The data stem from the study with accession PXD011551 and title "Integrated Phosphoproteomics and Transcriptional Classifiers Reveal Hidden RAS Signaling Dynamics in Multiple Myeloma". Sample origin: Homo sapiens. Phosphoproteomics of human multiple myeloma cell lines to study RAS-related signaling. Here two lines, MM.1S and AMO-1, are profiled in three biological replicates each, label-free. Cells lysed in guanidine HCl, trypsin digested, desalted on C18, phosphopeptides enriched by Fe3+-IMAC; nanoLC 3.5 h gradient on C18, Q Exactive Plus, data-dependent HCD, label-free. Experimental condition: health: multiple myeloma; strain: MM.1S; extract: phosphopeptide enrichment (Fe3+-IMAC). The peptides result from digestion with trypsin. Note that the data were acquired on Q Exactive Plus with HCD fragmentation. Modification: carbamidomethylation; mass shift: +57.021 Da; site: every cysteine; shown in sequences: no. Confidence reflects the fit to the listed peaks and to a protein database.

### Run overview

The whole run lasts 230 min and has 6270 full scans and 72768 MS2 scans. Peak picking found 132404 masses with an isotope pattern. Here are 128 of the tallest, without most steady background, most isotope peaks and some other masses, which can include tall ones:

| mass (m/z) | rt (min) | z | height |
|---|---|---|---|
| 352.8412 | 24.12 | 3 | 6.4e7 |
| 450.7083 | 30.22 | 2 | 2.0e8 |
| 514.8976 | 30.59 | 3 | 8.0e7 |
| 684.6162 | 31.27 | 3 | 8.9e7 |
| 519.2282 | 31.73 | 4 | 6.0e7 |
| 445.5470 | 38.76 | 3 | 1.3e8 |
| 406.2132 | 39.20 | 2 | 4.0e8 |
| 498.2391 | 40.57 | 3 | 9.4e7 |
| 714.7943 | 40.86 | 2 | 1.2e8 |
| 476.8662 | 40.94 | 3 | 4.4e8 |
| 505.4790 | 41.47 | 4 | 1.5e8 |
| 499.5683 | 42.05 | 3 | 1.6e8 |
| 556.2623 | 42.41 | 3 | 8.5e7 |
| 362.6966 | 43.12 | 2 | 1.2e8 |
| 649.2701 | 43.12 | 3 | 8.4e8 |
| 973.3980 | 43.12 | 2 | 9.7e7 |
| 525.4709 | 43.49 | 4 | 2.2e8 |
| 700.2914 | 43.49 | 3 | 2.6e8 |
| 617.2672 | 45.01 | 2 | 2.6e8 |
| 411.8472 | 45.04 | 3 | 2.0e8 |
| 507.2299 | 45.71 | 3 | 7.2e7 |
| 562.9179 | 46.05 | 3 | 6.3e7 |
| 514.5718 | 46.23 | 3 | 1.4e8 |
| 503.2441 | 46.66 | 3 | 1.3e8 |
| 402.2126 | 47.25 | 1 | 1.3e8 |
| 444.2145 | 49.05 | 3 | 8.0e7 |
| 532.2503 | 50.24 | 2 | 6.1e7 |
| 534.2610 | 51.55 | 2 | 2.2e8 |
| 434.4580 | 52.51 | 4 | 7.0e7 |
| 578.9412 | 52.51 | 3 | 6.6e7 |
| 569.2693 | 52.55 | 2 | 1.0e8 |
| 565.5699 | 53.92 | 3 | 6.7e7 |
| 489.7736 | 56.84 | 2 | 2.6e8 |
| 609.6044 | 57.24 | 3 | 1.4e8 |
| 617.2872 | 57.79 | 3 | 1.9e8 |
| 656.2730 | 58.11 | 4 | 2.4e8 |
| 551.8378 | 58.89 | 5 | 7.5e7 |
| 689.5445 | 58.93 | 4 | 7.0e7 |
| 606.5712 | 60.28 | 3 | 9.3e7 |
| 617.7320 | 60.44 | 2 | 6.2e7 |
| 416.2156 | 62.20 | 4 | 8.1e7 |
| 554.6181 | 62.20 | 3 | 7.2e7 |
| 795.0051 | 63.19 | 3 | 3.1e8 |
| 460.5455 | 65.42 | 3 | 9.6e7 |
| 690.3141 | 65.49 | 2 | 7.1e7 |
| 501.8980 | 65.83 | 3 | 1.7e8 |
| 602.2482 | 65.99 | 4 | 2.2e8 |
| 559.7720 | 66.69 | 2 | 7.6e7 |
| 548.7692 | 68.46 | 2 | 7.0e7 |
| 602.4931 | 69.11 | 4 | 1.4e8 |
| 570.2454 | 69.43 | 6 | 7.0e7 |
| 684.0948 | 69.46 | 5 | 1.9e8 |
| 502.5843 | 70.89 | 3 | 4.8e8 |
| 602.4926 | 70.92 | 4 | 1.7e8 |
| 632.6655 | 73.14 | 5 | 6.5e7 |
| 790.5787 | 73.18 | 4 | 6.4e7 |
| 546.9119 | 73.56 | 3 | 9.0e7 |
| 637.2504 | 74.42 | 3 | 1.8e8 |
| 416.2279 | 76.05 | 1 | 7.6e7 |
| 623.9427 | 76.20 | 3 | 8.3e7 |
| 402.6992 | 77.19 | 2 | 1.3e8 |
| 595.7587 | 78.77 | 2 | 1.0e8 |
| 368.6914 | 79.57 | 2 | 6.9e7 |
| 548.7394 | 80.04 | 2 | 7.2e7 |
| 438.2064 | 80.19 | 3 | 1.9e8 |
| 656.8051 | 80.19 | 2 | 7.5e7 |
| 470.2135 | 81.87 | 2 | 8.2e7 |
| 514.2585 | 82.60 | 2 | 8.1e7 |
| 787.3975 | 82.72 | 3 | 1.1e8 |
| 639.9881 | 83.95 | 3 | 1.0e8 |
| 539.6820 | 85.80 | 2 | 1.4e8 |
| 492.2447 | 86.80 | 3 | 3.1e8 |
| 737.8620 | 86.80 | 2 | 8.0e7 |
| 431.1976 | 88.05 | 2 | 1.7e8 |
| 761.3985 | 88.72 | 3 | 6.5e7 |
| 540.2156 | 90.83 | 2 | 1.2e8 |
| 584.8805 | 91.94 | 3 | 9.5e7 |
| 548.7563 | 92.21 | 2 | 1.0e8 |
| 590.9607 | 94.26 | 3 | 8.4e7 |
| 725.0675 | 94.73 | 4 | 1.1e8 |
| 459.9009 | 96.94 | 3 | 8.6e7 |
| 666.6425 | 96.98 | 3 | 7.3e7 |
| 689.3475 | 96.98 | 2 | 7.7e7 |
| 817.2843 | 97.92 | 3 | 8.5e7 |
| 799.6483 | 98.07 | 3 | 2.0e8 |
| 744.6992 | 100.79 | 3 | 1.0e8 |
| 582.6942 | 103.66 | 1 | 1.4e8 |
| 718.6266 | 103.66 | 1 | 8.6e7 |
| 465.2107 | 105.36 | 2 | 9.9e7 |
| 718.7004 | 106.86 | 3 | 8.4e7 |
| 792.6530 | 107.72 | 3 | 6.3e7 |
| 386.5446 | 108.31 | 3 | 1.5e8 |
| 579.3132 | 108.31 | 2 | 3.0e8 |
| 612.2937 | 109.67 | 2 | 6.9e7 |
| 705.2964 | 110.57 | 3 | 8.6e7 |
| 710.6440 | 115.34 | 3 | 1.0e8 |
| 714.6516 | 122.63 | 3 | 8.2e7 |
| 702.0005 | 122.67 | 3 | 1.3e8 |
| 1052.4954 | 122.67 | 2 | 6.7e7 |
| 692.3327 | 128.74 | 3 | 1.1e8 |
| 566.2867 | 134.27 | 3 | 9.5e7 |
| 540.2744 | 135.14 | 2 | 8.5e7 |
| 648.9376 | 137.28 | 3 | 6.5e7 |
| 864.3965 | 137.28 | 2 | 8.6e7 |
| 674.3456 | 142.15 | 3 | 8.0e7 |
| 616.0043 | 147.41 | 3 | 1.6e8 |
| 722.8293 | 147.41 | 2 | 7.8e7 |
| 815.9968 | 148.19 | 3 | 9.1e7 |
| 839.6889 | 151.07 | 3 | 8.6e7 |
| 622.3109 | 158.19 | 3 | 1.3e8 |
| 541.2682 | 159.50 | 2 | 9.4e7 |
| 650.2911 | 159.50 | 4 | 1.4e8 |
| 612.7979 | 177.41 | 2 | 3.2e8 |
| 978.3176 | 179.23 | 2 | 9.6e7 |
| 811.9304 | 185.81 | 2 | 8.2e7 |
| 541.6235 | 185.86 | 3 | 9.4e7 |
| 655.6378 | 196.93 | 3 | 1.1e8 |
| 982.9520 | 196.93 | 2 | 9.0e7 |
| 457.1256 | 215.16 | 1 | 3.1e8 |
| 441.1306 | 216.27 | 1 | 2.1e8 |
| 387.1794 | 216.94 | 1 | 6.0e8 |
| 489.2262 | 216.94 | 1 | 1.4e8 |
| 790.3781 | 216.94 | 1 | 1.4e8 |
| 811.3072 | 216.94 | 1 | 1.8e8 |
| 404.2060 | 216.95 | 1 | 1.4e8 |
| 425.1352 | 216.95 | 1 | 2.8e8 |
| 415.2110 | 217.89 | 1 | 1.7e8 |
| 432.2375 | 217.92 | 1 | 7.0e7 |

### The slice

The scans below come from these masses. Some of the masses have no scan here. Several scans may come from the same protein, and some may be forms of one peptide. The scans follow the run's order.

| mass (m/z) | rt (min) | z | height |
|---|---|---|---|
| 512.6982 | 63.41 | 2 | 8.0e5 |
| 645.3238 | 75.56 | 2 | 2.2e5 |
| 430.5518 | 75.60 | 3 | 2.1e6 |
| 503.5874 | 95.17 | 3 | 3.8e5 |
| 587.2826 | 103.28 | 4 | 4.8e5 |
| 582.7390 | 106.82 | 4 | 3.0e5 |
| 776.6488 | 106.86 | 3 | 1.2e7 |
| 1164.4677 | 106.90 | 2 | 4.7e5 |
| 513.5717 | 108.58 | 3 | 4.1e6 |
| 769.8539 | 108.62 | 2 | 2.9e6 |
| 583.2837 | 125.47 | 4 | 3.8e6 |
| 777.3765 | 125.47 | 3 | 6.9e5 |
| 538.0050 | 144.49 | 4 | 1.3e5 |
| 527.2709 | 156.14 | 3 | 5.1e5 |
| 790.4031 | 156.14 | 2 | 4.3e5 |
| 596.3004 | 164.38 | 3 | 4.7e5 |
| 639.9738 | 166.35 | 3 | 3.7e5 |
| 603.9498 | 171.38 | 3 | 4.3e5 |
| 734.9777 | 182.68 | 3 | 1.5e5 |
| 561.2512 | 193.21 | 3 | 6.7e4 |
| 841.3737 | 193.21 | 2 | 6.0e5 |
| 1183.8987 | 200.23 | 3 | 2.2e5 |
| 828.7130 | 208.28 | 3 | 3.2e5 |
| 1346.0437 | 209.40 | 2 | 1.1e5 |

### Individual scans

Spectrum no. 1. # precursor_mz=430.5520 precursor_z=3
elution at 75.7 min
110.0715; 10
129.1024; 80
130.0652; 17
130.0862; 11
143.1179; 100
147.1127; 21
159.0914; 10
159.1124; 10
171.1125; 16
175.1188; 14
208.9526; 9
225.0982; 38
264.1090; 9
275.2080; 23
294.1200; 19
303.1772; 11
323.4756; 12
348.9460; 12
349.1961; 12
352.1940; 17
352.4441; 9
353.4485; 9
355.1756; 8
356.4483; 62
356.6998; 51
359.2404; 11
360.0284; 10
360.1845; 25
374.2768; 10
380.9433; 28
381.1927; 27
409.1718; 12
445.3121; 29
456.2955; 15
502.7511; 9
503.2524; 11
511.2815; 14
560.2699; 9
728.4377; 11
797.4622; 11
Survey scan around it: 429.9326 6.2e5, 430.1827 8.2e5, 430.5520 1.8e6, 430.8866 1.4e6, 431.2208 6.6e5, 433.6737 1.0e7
Peak identities:
- 147.1127: y1 +K
- 275.2080: y2 +K
- 374.2768: y3 +V
- 445.3121: y4 +A
- 728.4377: y6 +PW
- 560.2699: y9^2+ +SHS[Phospho]
- 171.1125: b2 +GL
- 129.1024: y1-H2O
- 130.0862: y1-NH3
- 797.4622: y7-H3PO4
- 511.2815: y9-H3PO4^2+
- 143.1179: a2
- 355.1756: internal PWA
- 110.0715: imm H
- 159.0914: imm W
Likeliest peptide: GLSHS[Phospho]PWAVKK
Certainty: 90%
Alternatives: GLS[Phospho]HSPWAVKK, probability 10%
Same sequence; the site is what is uncertain.

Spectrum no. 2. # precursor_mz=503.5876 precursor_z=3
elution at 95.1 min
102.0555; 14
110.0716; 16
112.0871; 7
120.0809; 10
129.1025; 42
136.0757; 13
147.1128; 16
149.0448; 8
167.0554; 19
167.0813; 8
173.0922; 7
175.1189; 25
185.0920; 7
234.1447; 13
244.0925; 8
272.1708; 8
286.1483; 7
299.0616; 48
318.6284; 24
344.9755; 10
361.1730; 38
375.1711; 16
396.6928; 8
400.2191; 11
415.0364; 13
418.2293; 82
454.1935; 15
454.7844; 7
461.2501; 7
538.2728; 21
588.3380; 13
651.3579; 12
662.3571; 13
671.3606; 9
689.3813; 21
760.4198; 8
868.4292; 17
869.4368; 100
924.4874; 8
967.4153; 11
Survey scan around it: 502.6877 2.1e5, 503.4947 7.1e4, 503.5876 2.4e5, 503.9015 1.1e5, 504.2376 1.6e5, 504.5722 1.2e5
Peak identities:
- 147.1128: y1 +K
- 234.1447: y2 +S
- 418.2293: y4 +PS
- 588.3380: y6 +GI
- 689.3813: y7 +T
- 760.4198: y8 +A
- 185.0920: b2 +PS
- 318.6284: b5^2+ +RT[Phospho]N
- 375.1711: b6^2+ +L
- 129.1025: y1-H2O
- 400.2191: y4-H2O
- 167.0813: b2-H2O
- 538.2728: b5-H3PO4
- 651.3579: b6-H3PO4
- 112.0871: imm R-NH3
Likeliest peptide: PSRT[Phospho]NLATGIPSSK
Certainty: 60%
Alternatives: PS[Phospho]RTNLATGIPSSK, probability 40%
Same sequence; the site is what is uncertain.

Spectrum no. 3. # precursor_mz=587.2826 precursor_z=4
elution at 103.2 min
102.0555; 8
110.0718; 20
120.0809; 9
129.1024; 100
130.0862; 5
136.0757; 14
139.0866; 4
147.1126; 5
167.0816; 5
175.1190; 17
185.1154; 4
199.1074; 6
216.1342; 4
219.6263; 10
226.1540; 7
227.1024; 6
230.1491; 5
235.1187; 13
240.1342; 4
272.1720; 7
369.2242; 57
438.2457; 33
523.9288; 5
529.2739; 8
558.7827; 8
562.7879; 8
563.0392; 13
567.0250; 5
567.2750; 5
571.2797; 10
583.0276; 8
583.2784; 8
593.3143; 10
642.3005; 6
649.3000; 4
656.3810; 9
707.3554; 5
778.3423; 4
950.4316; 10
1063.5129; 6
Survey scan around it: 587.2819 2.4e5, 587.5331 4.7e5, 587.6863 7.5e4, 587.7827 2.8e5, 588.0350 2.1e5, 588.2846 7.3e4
Peak identities:
- 175.1190: y1 +R
- 272.1720: y2 +P
- 369.2242: y3 +P
- 185.1154: y3^2+
- 642.3005: y11^2+
- 226.1540: b2 +KP
- 649.3000: b5 +EM[Oxidation]F
- 778.3423: b6 +E
- 950.4316: b8 +TA
- 1063.5129: b9 +I
- 438.2457: y4-H3PO4
- 219.6263: y4-H3PO4^2+
- 593.3143: y11-H3PO4^2+
- 562.7879: precursor-H3PO4^4+
- 571.2797: precursor-CH4SO^4+
- 583.0276: precursor-NH3^4+
- 199.1074: internal PE-CO
- 216.1342: internal SK
- 227.1024: internal PE
- 102.0555: imm E
- 120.0809: imm F
- 563.0392: precursor-H3PO4^4+ M+1
- 583.2784: precursor-NH3^4+ M+1
Likeliest peptide: KPEM[Oxidation]FETAIKESTSSKS[Phospho]PPR
Certainty: 95%

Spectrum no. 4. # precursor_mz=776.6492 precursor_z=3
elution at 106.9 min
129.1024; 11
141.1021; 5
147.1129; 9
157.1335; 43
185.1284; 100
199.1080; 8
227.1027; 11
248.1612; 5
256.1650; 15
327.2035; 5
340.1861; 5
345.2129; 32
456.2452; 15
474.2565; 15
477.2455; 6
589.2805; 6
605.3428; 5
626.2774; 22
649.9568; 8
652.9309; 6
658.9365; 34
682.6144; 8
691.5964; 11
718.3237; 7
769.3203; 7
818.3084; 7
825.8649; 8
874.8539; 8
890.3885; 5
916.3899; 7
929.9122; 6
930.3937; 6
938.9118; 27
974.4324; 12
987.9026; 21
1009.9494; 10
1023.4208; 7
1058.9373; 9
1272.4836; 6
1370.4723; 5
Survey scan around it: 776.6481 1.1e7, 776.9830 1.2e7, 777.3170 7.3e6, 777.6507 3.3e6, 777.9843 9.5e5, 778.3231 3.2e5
Peak identities:
- 147.1129: y1 +K
- 248.1612: y2 +T
- 345.2129: y3 +P
- 474.2565: y4 +E
- 589.2805: y5 +D
- 718.3237: y6 +E
- 691.5964: y17^3+
- 185.1284: b2 +IA
- 256.1650: b3 +A
- 129.1024: y1-H2O
- 327.2035: y3-H2O
- 456.2452: y4-H2O
- 916.3899: y8-H3PO4
- 1370.4723: y12-H3PO4
- 818.3084: y14-H3PO4^2+
- 874.8539: y15-H3PO4^2+
- 987.9026: y17-H3PO4^2+
- 1023.4208: y18-H3PO4^2+
- 1058.9373: y19-H3PO4^2+
- 157.1335: a2
- 199.1080: internal PT
- 227.1027: internal PE
- 340.1861: internal PEL
- 477.2455: internal PELH
- 605.3428: internal PELHK
Likeliest peptide: IAAPELHKGDS[Phospho]DS[Phospho]EEDEPTK
Certainty: 99%

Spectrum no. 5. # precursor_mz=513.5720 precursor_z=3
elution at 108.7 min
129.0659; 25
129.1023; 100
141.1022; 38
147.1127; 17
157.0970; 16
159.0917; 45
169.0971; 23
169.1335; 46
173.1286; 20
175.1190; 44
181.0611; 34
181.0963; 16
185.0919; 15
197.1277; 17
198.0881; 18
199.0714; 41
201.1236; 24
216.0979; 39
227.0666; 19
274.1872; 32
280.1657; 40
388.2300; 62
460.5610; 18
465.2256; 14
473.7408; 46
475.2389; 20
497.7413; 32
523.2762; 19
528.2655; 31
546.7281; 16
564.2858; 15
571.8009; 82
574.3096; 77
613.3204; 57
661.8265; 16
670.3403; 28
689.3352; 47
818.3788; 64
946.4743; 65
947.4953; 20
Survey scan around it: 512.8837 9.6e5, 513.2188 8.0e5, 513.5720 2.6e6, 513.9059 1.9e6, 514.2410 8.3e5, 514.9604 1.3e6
Peak identities:
- 175.1190: y1 +R
- 274.1872: y2 +V
- 388.2300: y3 +N
- 574.3096: y4 +W
- 689.3352: y5 +D
- 818.3788: y6 +E
- 946.4743: y7 +K
- 473.7408: y7^2+
- 523.2762: y8^2+ +V
- 571.8009: y9^2+ +P
- 216.0979: b2 +TN
- 465.2256: y7-NH3^2+
- 613.3204: y10-H3PO4^2+
- 670.3403: y11-H3PO4^2+
- 198.0881: b2-H2O
- 199.0714: b2-NH3
- 169.1335: internal PV-CO
- 197.1277: internal PV
- 159.0917: imm W
Likeliest peptide: TNT[Phospho]PVKEDWNVR
Certainty: 99%

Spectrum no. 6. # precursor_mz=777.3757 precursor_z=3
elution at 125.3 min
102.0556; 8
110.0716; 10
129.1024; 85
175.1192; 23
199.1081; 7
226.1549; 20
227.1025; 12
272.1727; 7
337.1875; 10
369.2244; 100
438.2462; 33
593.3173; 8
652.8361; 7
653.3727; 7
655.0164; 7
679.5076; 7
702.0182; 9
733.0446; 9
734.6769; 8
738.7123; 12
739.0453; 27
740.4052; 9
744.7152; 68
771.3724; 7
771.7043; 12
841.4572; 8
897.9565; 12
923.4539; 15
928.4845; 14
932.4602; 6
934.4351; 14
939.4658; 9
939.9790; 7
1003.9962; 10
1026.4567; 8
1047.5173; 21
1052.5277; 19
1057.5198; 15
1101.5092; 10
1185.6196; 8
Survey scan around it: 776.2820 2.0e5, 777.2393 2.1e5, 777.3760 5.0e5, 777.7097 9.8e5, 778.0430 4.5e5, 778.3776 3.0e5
Against scan 3, this peptide measures about 16.00 Da lighter. Recurring here: scan 3's b2, y1, y2 and y3. Shifted by that mass: that scan's b8 to 934.4351, b9 to 1047.5173.
Peak identities:
- 175.1192: y1 +R
- 272.1727: y2 +P
- 369.2244: y3 +P
- 1026.4567: y9
- 1101.5092: y19^2+
- 734.6769: y19^3+
- 226.1549: b2 +KP
- 934.4351: b8
- 1047.5173: b9 +I
- 652.8361: b11^2+ +KE
- 897.9565: b16^2+
- 438.2462: y4-H3PO4
- 653.3727: y6-H3PO4
- 740.4052: y7-H3PO4
- 841.4572: y8-H3PO4
- 928.4845: y9-H3PO4
- 1057.5198: y10-H3PO4
- 1185.6196: y11-H3PO4
- 593.3173: y11-H3PO4^2+
- 939.4658: y17-H3PO4^2+
- 1003.9962: y18-H3PO4^2+
- 1052.5277: y19-H3PO4^2+
- 337.1875: b3-H2O
- 932.4602: b17-H3PO4^2+
- 744.7152: precursor-H3PO4^3+
- 771.3724: precursor-H2O^3+
- 771.7043: precursor-NH3^3+
- 199.1081: internal PE-CO
- 227.1025: internal PE
- 102.0556: imm E
Likeliest peptide: KPEMFETAIKESTSSKS[Phospho]PPR
Certainty: 95%

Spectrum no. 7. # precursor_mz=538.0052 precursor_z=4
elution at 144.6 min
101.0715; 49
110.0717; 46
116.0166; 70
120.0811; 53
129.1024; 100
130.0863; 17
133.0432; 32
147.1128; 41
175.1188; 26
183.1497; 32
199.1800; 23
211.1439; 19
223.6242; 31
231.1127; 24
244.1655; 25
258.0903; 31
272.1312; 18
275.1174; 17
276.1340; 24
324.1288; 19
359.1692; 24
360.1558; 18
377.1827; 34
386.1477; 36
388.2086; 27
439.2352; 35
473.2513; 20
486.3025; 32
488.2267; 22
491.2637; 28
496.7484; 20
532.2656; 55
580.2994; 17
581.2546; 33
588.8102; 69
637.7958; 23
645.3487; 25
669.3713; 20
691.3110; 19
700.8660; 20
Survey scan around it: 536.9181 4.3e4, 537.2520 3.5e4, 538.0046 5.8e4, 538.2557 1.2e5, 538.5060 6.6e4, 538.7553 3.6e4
Peak identities:
- 147.1128: y1 +K
- 486.3025: y4 +PNK
- 488.2267: y8^2+
- 581.2546: y10^2+ +AD
- 637.7958: y11^2+ +L
- 276.1340: b2 +QF
- 377.1827: b3 +T
- 129.1024: y1-H2O
- 130.0863: y1-NH3
- 669.3713: y6-H3PO4
- 439.2352: y8-H3PO4^2+
- 496.7484: y9-H3PO4^2+
- 532.2656: y10-H3PO4^2+
- 588.8102: y11-H3PO4^2+
- 645.3487: y12-H3PO4^2+
- 359.1692: b3-H2O
- 360.1558: b3-NH3
- 101.0715: a1
- 258.0903: internal PC
- 324.1288: internal ADH
- 386.1477: internal PCQ
- 110.0717: imm H
- 120.0811: imm F
- 133.0432: imm C(cam)
Likeliest peptide: QFTPCQLLADHANS[Phospho]PNKK
Certainty: 99%

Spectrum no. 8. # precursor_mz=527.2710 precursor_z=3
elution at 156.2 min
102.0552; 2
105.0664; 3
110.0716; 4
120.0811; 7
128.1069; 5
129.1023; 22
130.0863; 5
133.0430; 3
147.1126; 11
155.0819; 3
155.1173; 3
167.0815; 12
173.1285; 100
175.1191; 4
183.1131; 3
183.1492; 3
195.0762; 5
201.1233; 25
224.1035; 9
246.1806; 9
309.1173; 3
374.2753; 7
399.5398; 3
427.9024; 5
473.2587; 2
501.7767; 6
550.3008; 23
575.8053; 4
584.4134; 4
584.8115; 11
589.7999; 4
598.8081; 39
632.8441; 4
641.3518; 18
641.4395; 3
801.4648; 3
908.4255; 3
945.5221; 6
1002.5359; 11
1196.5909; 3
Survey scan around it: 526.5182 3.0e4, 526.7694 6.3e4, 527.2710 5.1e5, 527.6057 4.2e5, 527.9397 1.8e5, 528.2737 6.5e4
Peak identities:
- 147.1126: y1 +K
- 246.1806: y2 +V
- 374.2753: y3 +K
- 584.4134: y5 +PI
- 641.4395: y6 +G
- 801.4648: y7 +C
- 945.5221: y9 +GS
- 473.2587: y9^2+
- 1002.5359: y10 +G
- 501.7767: y10^2+
- 550.3008: y11^2+ +P
- 201.1233: b2 +SI
- 129.1023: y1-H2O
- 130.0863: y1-NH3
- 584.8115: y12-H3PO4^2+
- 641.3518: y13-H3PO4^2+
- 183.1131: b2-H2O
- 173.1285: a2
- 155.0819: internal PG
- 133.0430: imm C(cam)
Likeliest peptide: SILS[Phospho]PGGSCGPIKVK
Certainty: 99%

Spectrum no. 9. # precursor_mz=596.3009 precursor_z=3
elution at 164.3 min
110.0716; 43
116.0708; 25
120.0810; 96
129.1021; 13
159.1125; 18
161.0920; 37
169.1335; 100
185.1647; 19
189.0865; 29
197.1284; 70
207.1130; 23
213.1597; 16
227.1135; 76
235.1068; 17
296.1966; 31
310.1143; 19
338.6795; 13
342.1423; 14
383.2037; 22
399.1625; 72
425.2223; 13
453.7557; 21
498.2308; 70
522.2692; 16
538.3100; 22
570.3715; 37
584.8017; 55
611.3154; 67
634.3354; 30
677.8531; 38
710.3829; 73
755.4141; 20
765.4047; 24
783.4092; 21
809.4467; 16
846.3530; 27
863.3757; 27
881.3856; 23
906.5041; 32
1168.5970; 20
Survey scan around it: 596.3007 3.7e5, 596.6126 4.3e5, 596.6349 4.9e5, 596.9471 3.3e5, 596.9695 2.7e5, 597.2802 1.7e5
Peak identities:
- 227.1135: y2 +HA
- 342.1423: y3 +D
- 399.1625: y4 +G
- 498.2308: y5 +V
- 611.3154: y6 +L
- 710.3829: y7 +V
- 809.4467: y8 +V
- 906.5041: y9 +P
- 453.7557: y9^2+
- 881.3856: b8
- 425.2223: b4-H3PO4
- 538.3100: b5-H3PO4
- 783.4092: b8-H3PO4
- 863.3757: b8-H2O
- 169.1335: internal PV-CO
- 185.1647: internal VL-CO
- 197.1284: internal PV
- 213.1597: internal VL
- 296.1966: internal PVV
- 310.1143: internal GDH
- 110.0716: imm H
Likeliest peptide: QRAS[Phospho]LSSAPVVLVGDHA
Certainty: 70%
Alternatives: QRASLS[Phospho]SAPVVLVGDHA, probability 20%
Same sequence; the site is what is uncertain.

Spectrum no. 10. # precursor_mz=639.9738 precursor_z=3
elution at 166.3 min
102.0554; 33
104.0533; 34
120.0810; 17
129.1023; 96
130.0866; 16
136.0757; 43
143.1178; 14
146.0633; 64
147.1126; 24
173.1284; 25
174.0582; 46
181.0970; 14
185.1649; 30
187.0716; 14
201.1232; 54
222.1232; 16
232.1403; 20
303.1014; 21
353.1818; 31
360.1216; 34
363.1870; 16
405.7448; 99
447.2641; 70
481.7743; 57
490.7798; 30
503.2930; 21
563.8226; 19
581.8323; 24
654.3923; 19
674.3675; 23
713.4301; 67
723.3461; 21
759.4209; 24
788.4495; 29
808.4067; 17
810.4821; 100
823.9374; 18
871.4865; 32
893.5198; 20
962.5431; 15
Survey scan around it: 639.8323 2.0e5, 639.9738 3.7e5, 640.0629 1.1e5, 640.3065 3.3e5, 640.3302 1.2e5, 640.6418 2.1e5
Peak identities:
- 147.1126: y1 +K
- 363.1870: y3 +SE
- 788.4495: y7
- 808.4067: y14^2+
- 174.0582: b1 +[Acetyl]-M
- 303.1014: b2 +E
- 360.1216: b3 +G
- 129.1023: y1-H2O
- 130.0866: y1-NH3
- 674.3675: y6-NH3
- 871.4865: y8-H3PO4
- 759.4209: y14-H3PO4^2+
- 823.9374: y15-H3PO4^2+
- 146.0633: a1
- 102.0554: imm E
- 104.0533: imm M
- 120.0810: imm F
Likeliest peptide: [Acetyl]-MEGISNFKT[Phospho]PSKLSEK
Certainty: 95%

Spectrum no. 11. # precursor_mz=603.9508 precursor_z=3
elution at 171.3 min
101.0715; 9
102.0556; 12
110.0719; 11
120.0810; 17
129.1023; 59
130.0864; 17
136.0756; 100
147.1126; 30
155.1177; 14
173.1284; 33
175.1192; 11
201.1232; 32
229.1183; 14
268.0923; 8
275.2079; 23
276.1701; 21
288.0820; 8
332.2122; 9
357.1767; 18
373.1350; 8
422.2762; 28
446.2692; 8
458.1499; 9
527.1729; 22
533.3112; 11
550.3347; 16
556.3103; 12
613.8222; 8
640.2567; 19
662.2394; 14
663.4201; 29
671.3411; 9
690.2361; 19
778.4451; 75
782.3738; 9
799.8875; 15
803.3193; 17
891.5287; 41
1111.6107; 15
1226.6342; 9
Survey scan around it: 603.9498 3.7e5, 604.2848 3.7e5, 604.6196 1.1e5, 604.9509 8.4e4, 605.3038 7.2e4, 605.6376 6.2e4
Peak identities:
- 147.1126: y1 +K
- 275.2079: y2 +K
- 422.2762: y3 +F
- 550.3347: y4 +Q
- 663.4201: y5 +L
- 332.2122: y5^2+
- 778.4451: y6 +D
- 891.5287: y7 +I
- 446.2692: y7^2+
- 1111.6107: y9 +GY
- 556.3103: y9^2+
- 1226.6342: y10 +D
- 613.8222: y10^2+
- 671.3411: y11^2+ +D
- 201.1232: b2 +LS
- 129.1023: y1-H2O
- 130.0864: y1-NH3
- 533.3112: y4-NH3
- 799.8875: y14-H3PO4^2+
- 173.1284: a2
- 229.1183: internal ID
- 276.1701: internal FK
- 288.0820: internal DDG
- 357.1767: internal DLQ
- 101.0715: imm Q
- 120.0810: imm F
- 136.0756: imm Y
Likeliest peptide: LSS[Phospho]TDDGYIDLQFKK
Certainty: 75%
Alternatives: LSST[Phospho]DDGYIDLQFKK, probability 15%; LS[Phospho]STDDGYIDLQFKK, probability 5%
Same sequence; the site is what is uncertain.

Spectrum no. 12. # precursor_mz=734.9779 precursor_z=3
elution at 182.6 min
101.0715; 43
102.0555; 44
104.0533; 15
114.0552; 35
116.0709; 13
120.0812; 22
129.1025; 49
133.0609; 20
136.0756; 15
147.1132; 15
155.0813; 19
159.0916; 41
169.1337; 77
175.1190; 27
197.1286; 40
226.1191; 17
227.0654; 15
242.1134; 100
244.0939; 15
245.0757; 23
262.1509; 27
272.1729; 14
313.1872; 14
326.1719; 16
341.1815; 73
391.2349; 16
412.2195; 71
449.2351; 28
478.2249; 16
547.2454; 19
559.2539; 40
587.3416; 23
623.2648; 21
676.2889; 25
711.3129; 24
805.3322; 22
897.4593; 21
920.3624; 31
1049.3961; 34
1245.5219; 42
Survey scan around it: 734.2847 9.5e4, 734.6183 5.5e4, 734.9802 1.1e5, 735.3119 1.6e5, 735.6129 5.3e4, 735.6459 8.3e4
Peak identities:
- 175.1190: y1 +R
- 262.1509: y2 +S
- 478.2249: y4 +SE
- 114.0552: b1 +[Acetyl]-A
- 242.1134: b2 +Q
- 341.1815: b3 +V
- 412.2195: b4 +A
- 559.2539: b5 +M[Oxidation]
- 547.2454: y5-H3PO4
- 676.2889: y6-H3PO4
- 805.3322: y7-H3PO4
- 920.3624: y8-H3PO4
- 1049.3961: y9-H3PO4
- 1245.5219: y11-H3PO4
- 623.2648: y11-H3PO4^2+
- 313.1872: a3
- 169.1337: internal PV-CO
- 197.1286: internal PV
- 227.0654: internal ED-H2O
- 245.0757: internal ED
- 326.1719: internal PVE
- 101.0715: imm Q
- 102.0555: imm E
- 104.0533: imm M
Likeliest peptide: [Acetyl]-AQVAM[Oxidation]STLPVEDEES[Phospho]SESR
Certainty: 95%

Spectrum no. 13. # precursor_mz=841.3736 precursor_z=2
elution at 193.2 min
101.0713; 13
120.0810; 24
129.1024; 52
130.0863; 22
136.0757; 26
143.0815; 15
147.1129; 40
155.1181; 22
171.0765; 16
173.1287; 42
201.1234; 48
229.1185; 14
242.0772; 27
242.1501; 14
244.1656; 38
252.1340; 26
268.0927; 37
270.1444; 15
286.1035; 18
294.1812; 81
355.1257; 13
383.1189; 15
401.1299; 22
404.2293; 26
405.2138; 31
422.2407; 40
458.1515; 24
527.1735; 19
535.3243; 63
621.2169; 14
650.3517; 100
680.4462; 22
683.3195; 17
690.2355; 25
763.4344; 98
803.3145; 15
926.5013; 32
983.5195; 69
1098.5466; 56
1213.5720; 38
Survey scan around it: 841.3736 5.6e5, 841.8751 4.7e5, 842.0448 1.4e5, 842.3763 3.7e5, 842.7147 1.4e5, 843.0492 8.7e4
Peak identities:
- 147.1129: y1 +K
- 294.1812: y2 +F
- 422.2407: y3 +Q
- 535.3243: y4 +L
- 650.3517: y5 +D
- 763.4344: y6 +I
- 926.5013: y7 +Y
- 983.5195: y8 +G
- 1098.5466: y9 +D
- 1213.5720: y10 +D
- 201.1234: b2 +LS
- 129.1024: y1-H2O
- 130.0863: y1-NH3
- 404.2293: y3-H2O
- 405.2138: y3-NH3
- 270.1444: b3-H3PO4
- 173.1287: a2
- 229.1185: internal ID
- 242.1501: internal LQ
- 101.0713: imm Q
- 120.0810: imm F
- 136.0757: imm Y
Likeliest peptide: LSS[Phospho]TDDGYIDLQFK
Certainty: 85%
Alternatives: LS[Phospho]STDDGYIDLQFK, probability 10%
Same sequence; the site is what is uncertain.

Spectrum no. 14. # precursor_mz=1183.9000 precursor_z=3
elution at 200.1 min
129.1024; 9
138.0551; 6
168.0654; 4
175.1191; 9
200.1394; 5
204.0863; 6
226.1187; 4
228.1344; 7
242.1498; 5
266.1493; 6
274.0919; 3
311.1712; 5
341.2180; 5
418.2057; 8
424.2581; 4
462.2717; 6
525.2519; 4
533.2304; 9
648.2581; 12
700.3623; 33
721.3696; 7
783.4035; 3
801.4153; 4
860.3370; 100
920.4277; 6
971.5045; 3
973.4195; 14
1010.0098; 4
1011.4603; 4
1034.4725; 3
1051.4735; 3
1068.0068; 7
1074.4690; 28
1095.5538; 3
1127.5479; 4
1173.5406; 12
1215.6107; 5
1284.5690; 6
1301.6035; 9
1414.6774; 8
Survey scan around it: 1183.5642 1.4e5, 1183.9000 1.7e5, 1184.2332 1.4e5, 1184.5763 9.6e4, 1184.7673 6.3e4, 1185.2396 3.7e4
Peak identities:
- 175.1191: y1 +R
- 418.2057: y3 +NE
- 533.2304: y4 +D
- 648.2581: y5 +D
- 860.3370: y7 +PD
- 973.4195: y8 +I
- 1074.4690: y9 +T
- 1173.5406: y10 +V
- 1301.6035: y11 +Q
- 1414.6774: y12 +I
- 920.4277: b8
- 1034.4725: b9 +N
- 1011.4603: b19^2+
- 1068.0068: b20^2+ +I
- 1284.5690: y11-NH3
- 200.1394: internal IN-CO
- 228.1344: internal IN
- 242.1498: internal IQ
- 311.1712: internal PNV
- 341.2180: internal LNI
Likeliest peptide: KINSS[Phospho]PNVNTTASGVEDLNIIQVTIPDDDNER via the M+1 peak
Certainty: 70%
Alternatives: KINS[Phospho]SPNVNTTASGVEDLNIIQVTIPDDDNER via the M+1 peak, probability 20%
Same sequence; the site is what is uncertain.

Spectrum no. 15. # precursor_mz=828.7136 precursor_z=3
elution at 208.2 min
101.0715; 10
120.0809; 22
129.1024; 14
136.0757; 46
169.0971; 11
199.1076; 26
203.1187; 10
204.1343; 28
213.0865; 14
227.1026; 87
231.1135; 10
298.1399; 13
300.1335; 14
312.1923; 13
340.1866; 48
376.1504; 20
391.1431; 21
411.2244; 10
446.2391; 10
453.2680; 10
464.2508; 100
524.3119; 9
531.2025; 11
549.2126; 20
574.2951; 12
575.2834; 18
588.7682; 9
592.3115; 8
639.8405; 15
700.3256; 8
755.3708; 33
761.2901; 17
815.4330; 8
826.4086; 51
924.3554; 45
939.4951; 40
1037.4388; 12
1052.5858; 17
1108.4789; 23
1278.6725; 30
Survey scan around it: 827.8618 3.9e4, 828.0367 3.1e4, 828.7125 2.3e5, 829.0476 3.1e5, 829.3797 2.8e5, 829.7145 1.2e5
Peak identities:
- 204.1343: y2 +GK
- 464.2508: y4 +PY
- 592.3115: y5 +Q
- 755.3708: y6 +Y
- 826.4086: y7 +A
- 939.4951: y8 +I
- 1052.5858: y9 +I
- 1278.6725: y11 +PE
- 639.8405: y11^2+
- 129.1024: y1-H2O
- 446.2391: y4-H2O
- 575.2834: y5-NH3
- 231.1135: b2-H3PO4
- 391.1431: b3-H3PO4
- 549.2126: b5-H3PO4
- 761.2901: b7-H3PO4
- 924.3554: b8-H3PO4
- 1037.4388: b9-H3PO4
- 1108.4789: b10-H3PO4
- 169.0971: internal AP
- 199.1076: internal TP
- 213.0865: internal PD
- 227.1026: internal PE
- 298.1399: internal APE
- 340.1866: internal PEI
- 376.1504: internal PDY
- 411.2244: internal IAPE
- 453.2680: internal PEII
- 524.3119: internal PEIIA
- 101.0715: imm Q
- 120.0809: imm F
- 136.0757: imm Y
Likeliest peptide: T[Phospho]FCGTPDYIAPEIIAYQPYGK
Certainty: 75%
Alternatives: TFCGT[Phospho]PDYIAPEIIAYQPYGK, probability 25%
Same sequence; the site is what is uncertain.

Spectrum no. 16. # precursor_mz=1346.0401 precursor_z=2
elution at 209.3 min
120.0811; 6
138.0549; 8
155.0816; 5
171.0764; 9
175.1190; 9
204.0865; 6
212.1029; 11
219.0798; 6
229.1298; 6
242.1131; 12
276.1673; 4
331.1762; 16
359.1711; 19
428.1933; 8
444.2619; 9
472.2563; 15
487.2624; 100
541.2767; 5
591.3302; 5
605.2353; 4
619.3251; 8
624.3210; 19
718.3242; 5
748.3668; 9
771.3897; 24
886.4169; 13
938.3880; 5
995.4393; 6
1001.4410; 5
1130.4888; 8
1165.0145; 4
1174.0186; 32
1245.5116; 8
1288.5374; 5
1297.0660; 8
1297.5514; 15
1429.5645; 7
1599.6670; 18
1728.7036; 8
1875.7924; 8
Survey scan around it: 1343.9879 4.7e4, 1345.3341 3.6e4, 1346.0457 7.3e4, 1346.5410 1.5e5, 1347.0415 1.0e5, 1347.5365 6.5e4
Peak identities:
- 175.1190: y1 +R
- 276.1673: y2 +T
- 487.2624: y4 +PN
- 624.3210: y5 +H
- 771.3897: y6 +F
- 886.4169: y7 +D
- 1001.4410: y8 +D
- 1130.4888: y9 +E
- 1245.5116: y10 +D
- 1288.5374: y22^2+
- 605.2353: b6
- 718.3242: b7 +L
- 1429.5645: y12-H3PO4
- 1599.6670: y14-H3PO4
- 1728.7036: y15-H3PO4
- 1875.7924: y16-H3PO4
- 938.3880: y16-H3PO4^2+
- 1174.0186: y21-H3PO4^2+
- 219.0798: a2
- 155.0816: internal PG
- 212.1029: internal PN
- 359.1711: internal PGGF
- 472.2563: internal PGGFL
- 619.3251: internal PGGFLF
- 120.0811: imm F
Likeliest peptide: DMPGGFLFEGLS[Phospho]DDEDDFHPNTR
Certainty: 99%

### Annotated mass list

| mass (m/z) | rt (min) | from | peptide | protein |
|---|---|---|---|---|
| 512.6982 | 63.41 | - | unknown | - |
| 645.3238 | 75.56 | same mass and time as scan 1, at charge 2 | GLSHS[Phospho]PWAVKK (site uncertain) | PBK |
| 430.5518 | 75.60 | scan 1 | GLSHS[Phospho]PWAVKK (site uncertain) | PBK |
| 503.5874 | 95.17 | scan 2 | PSRT[Phospho]NLATGIPSSK (site uncertain) | TMEM230 |
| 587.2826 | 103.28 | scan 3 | KPEM[Oxidation]FETAIKESTSSKS[Phospho]PPR | GTF2I |
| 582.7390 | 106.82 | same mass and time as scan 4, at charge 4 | IAAPELHKGDS[Phospho]DS[Phospho]EEDEPTK | PRCC |
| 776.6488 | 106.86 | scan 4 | IAAPELHKGDS[Phospho]DS[Phospho]EEDEPTK | PRCC |
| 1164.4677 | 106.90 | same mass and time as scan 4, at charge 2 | IAAPELHKGDS[Phospho]DS[Phospho]EEDEPTK | PRCC |
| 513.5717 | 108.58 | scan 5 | TNT[Phospho]PVKEDWNVR | GTF2I |
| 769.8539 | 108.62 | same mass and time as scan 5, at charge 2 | TNT[Phospho]PVKEDWNVR | GTF2I |
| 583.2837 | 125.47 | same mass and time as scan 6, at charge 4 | KPEMFETAIKESTSSKS[Phospho]PPR | GTF2I |
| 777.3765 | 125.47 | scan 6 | KPEMFETAIKESTSSKS[Phospho]PPR | GTF2I |
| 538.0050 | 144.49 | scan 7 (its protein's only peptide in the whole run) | QFTPCQLLADHANS[Phospho]PNKK | HADHA (rests on one peptide) |
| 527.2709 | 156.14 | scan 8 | SILS[Phospho]PGGSCGPIKVK | GTF2I |
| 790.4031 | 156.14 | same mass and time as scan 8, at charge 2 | SILS[Phospho]PGGSCGPIKVK | GTF2I |
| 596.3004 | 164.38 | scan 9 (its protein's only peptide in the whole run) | QRAS[Phospho]LSSAPVVLVGDHA (site uncertain) | MKNK2 (rests on one peptide) |
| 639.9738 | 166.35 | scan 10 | [Acetyl]-MEGISNFKT[Phospho]PSKLSEK | PBK |
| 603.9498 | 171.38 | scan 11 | LSS[Phospho]TDDGYIDLQFKK (site uncertain) | TMEM230 |
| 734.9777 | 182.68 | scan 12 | [Acetyl]-AQVAM[Oxidation]STLPVEDEES[Phospho]SESR | GTF2I |
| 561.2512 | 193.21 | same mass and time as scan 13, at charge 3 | LSS[Phospho]TDDGYIDLQFK (site uncertain) | TMEM230 |
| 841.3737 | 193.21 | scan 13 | LSS[Phospho]TDDGYIDLQFK (site uncertain) | TMEM230 |
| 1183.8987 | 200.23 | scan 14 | KINSS[Phospho]PNVNTTASGVEDLNIIQVTIPDDDNER via the M+1 peak (site uncertain) | GTF2I |
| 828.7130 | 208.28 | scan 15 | T[Phospho]FCGTPDYIAPEIIAYQPYGK (site uncertain) | PRKCA (or a close relative) |
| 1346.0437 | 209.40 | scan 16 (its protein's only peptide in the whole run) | DMPGGFLFEGLS[Phospho]DDEDDFHPNTR | UBL7 (rests on one peptide) |

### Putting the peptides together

- Scans 1 and 10: 2 peptides of Lymphokine-activated killer T-cell-originated protein kinase (PBK, Q96KB5). These scans cover residues 1-16 and 55-65 of its 322 residues.
- Scans 2, 11 and 13: 3 peptides of Transmembrane protein 230 (TMEM230, Q96A57). These scans cover residues 3-16 and 22-36 of its 120 residues.
- Scans 3, 5, 6, 8, 12 and 14: 5 peptides of General transcription factor II-I (GTF2I, P78347). These scans cover residues 2-20, 207-221, 556-567 and 807-858 of its 998 residues.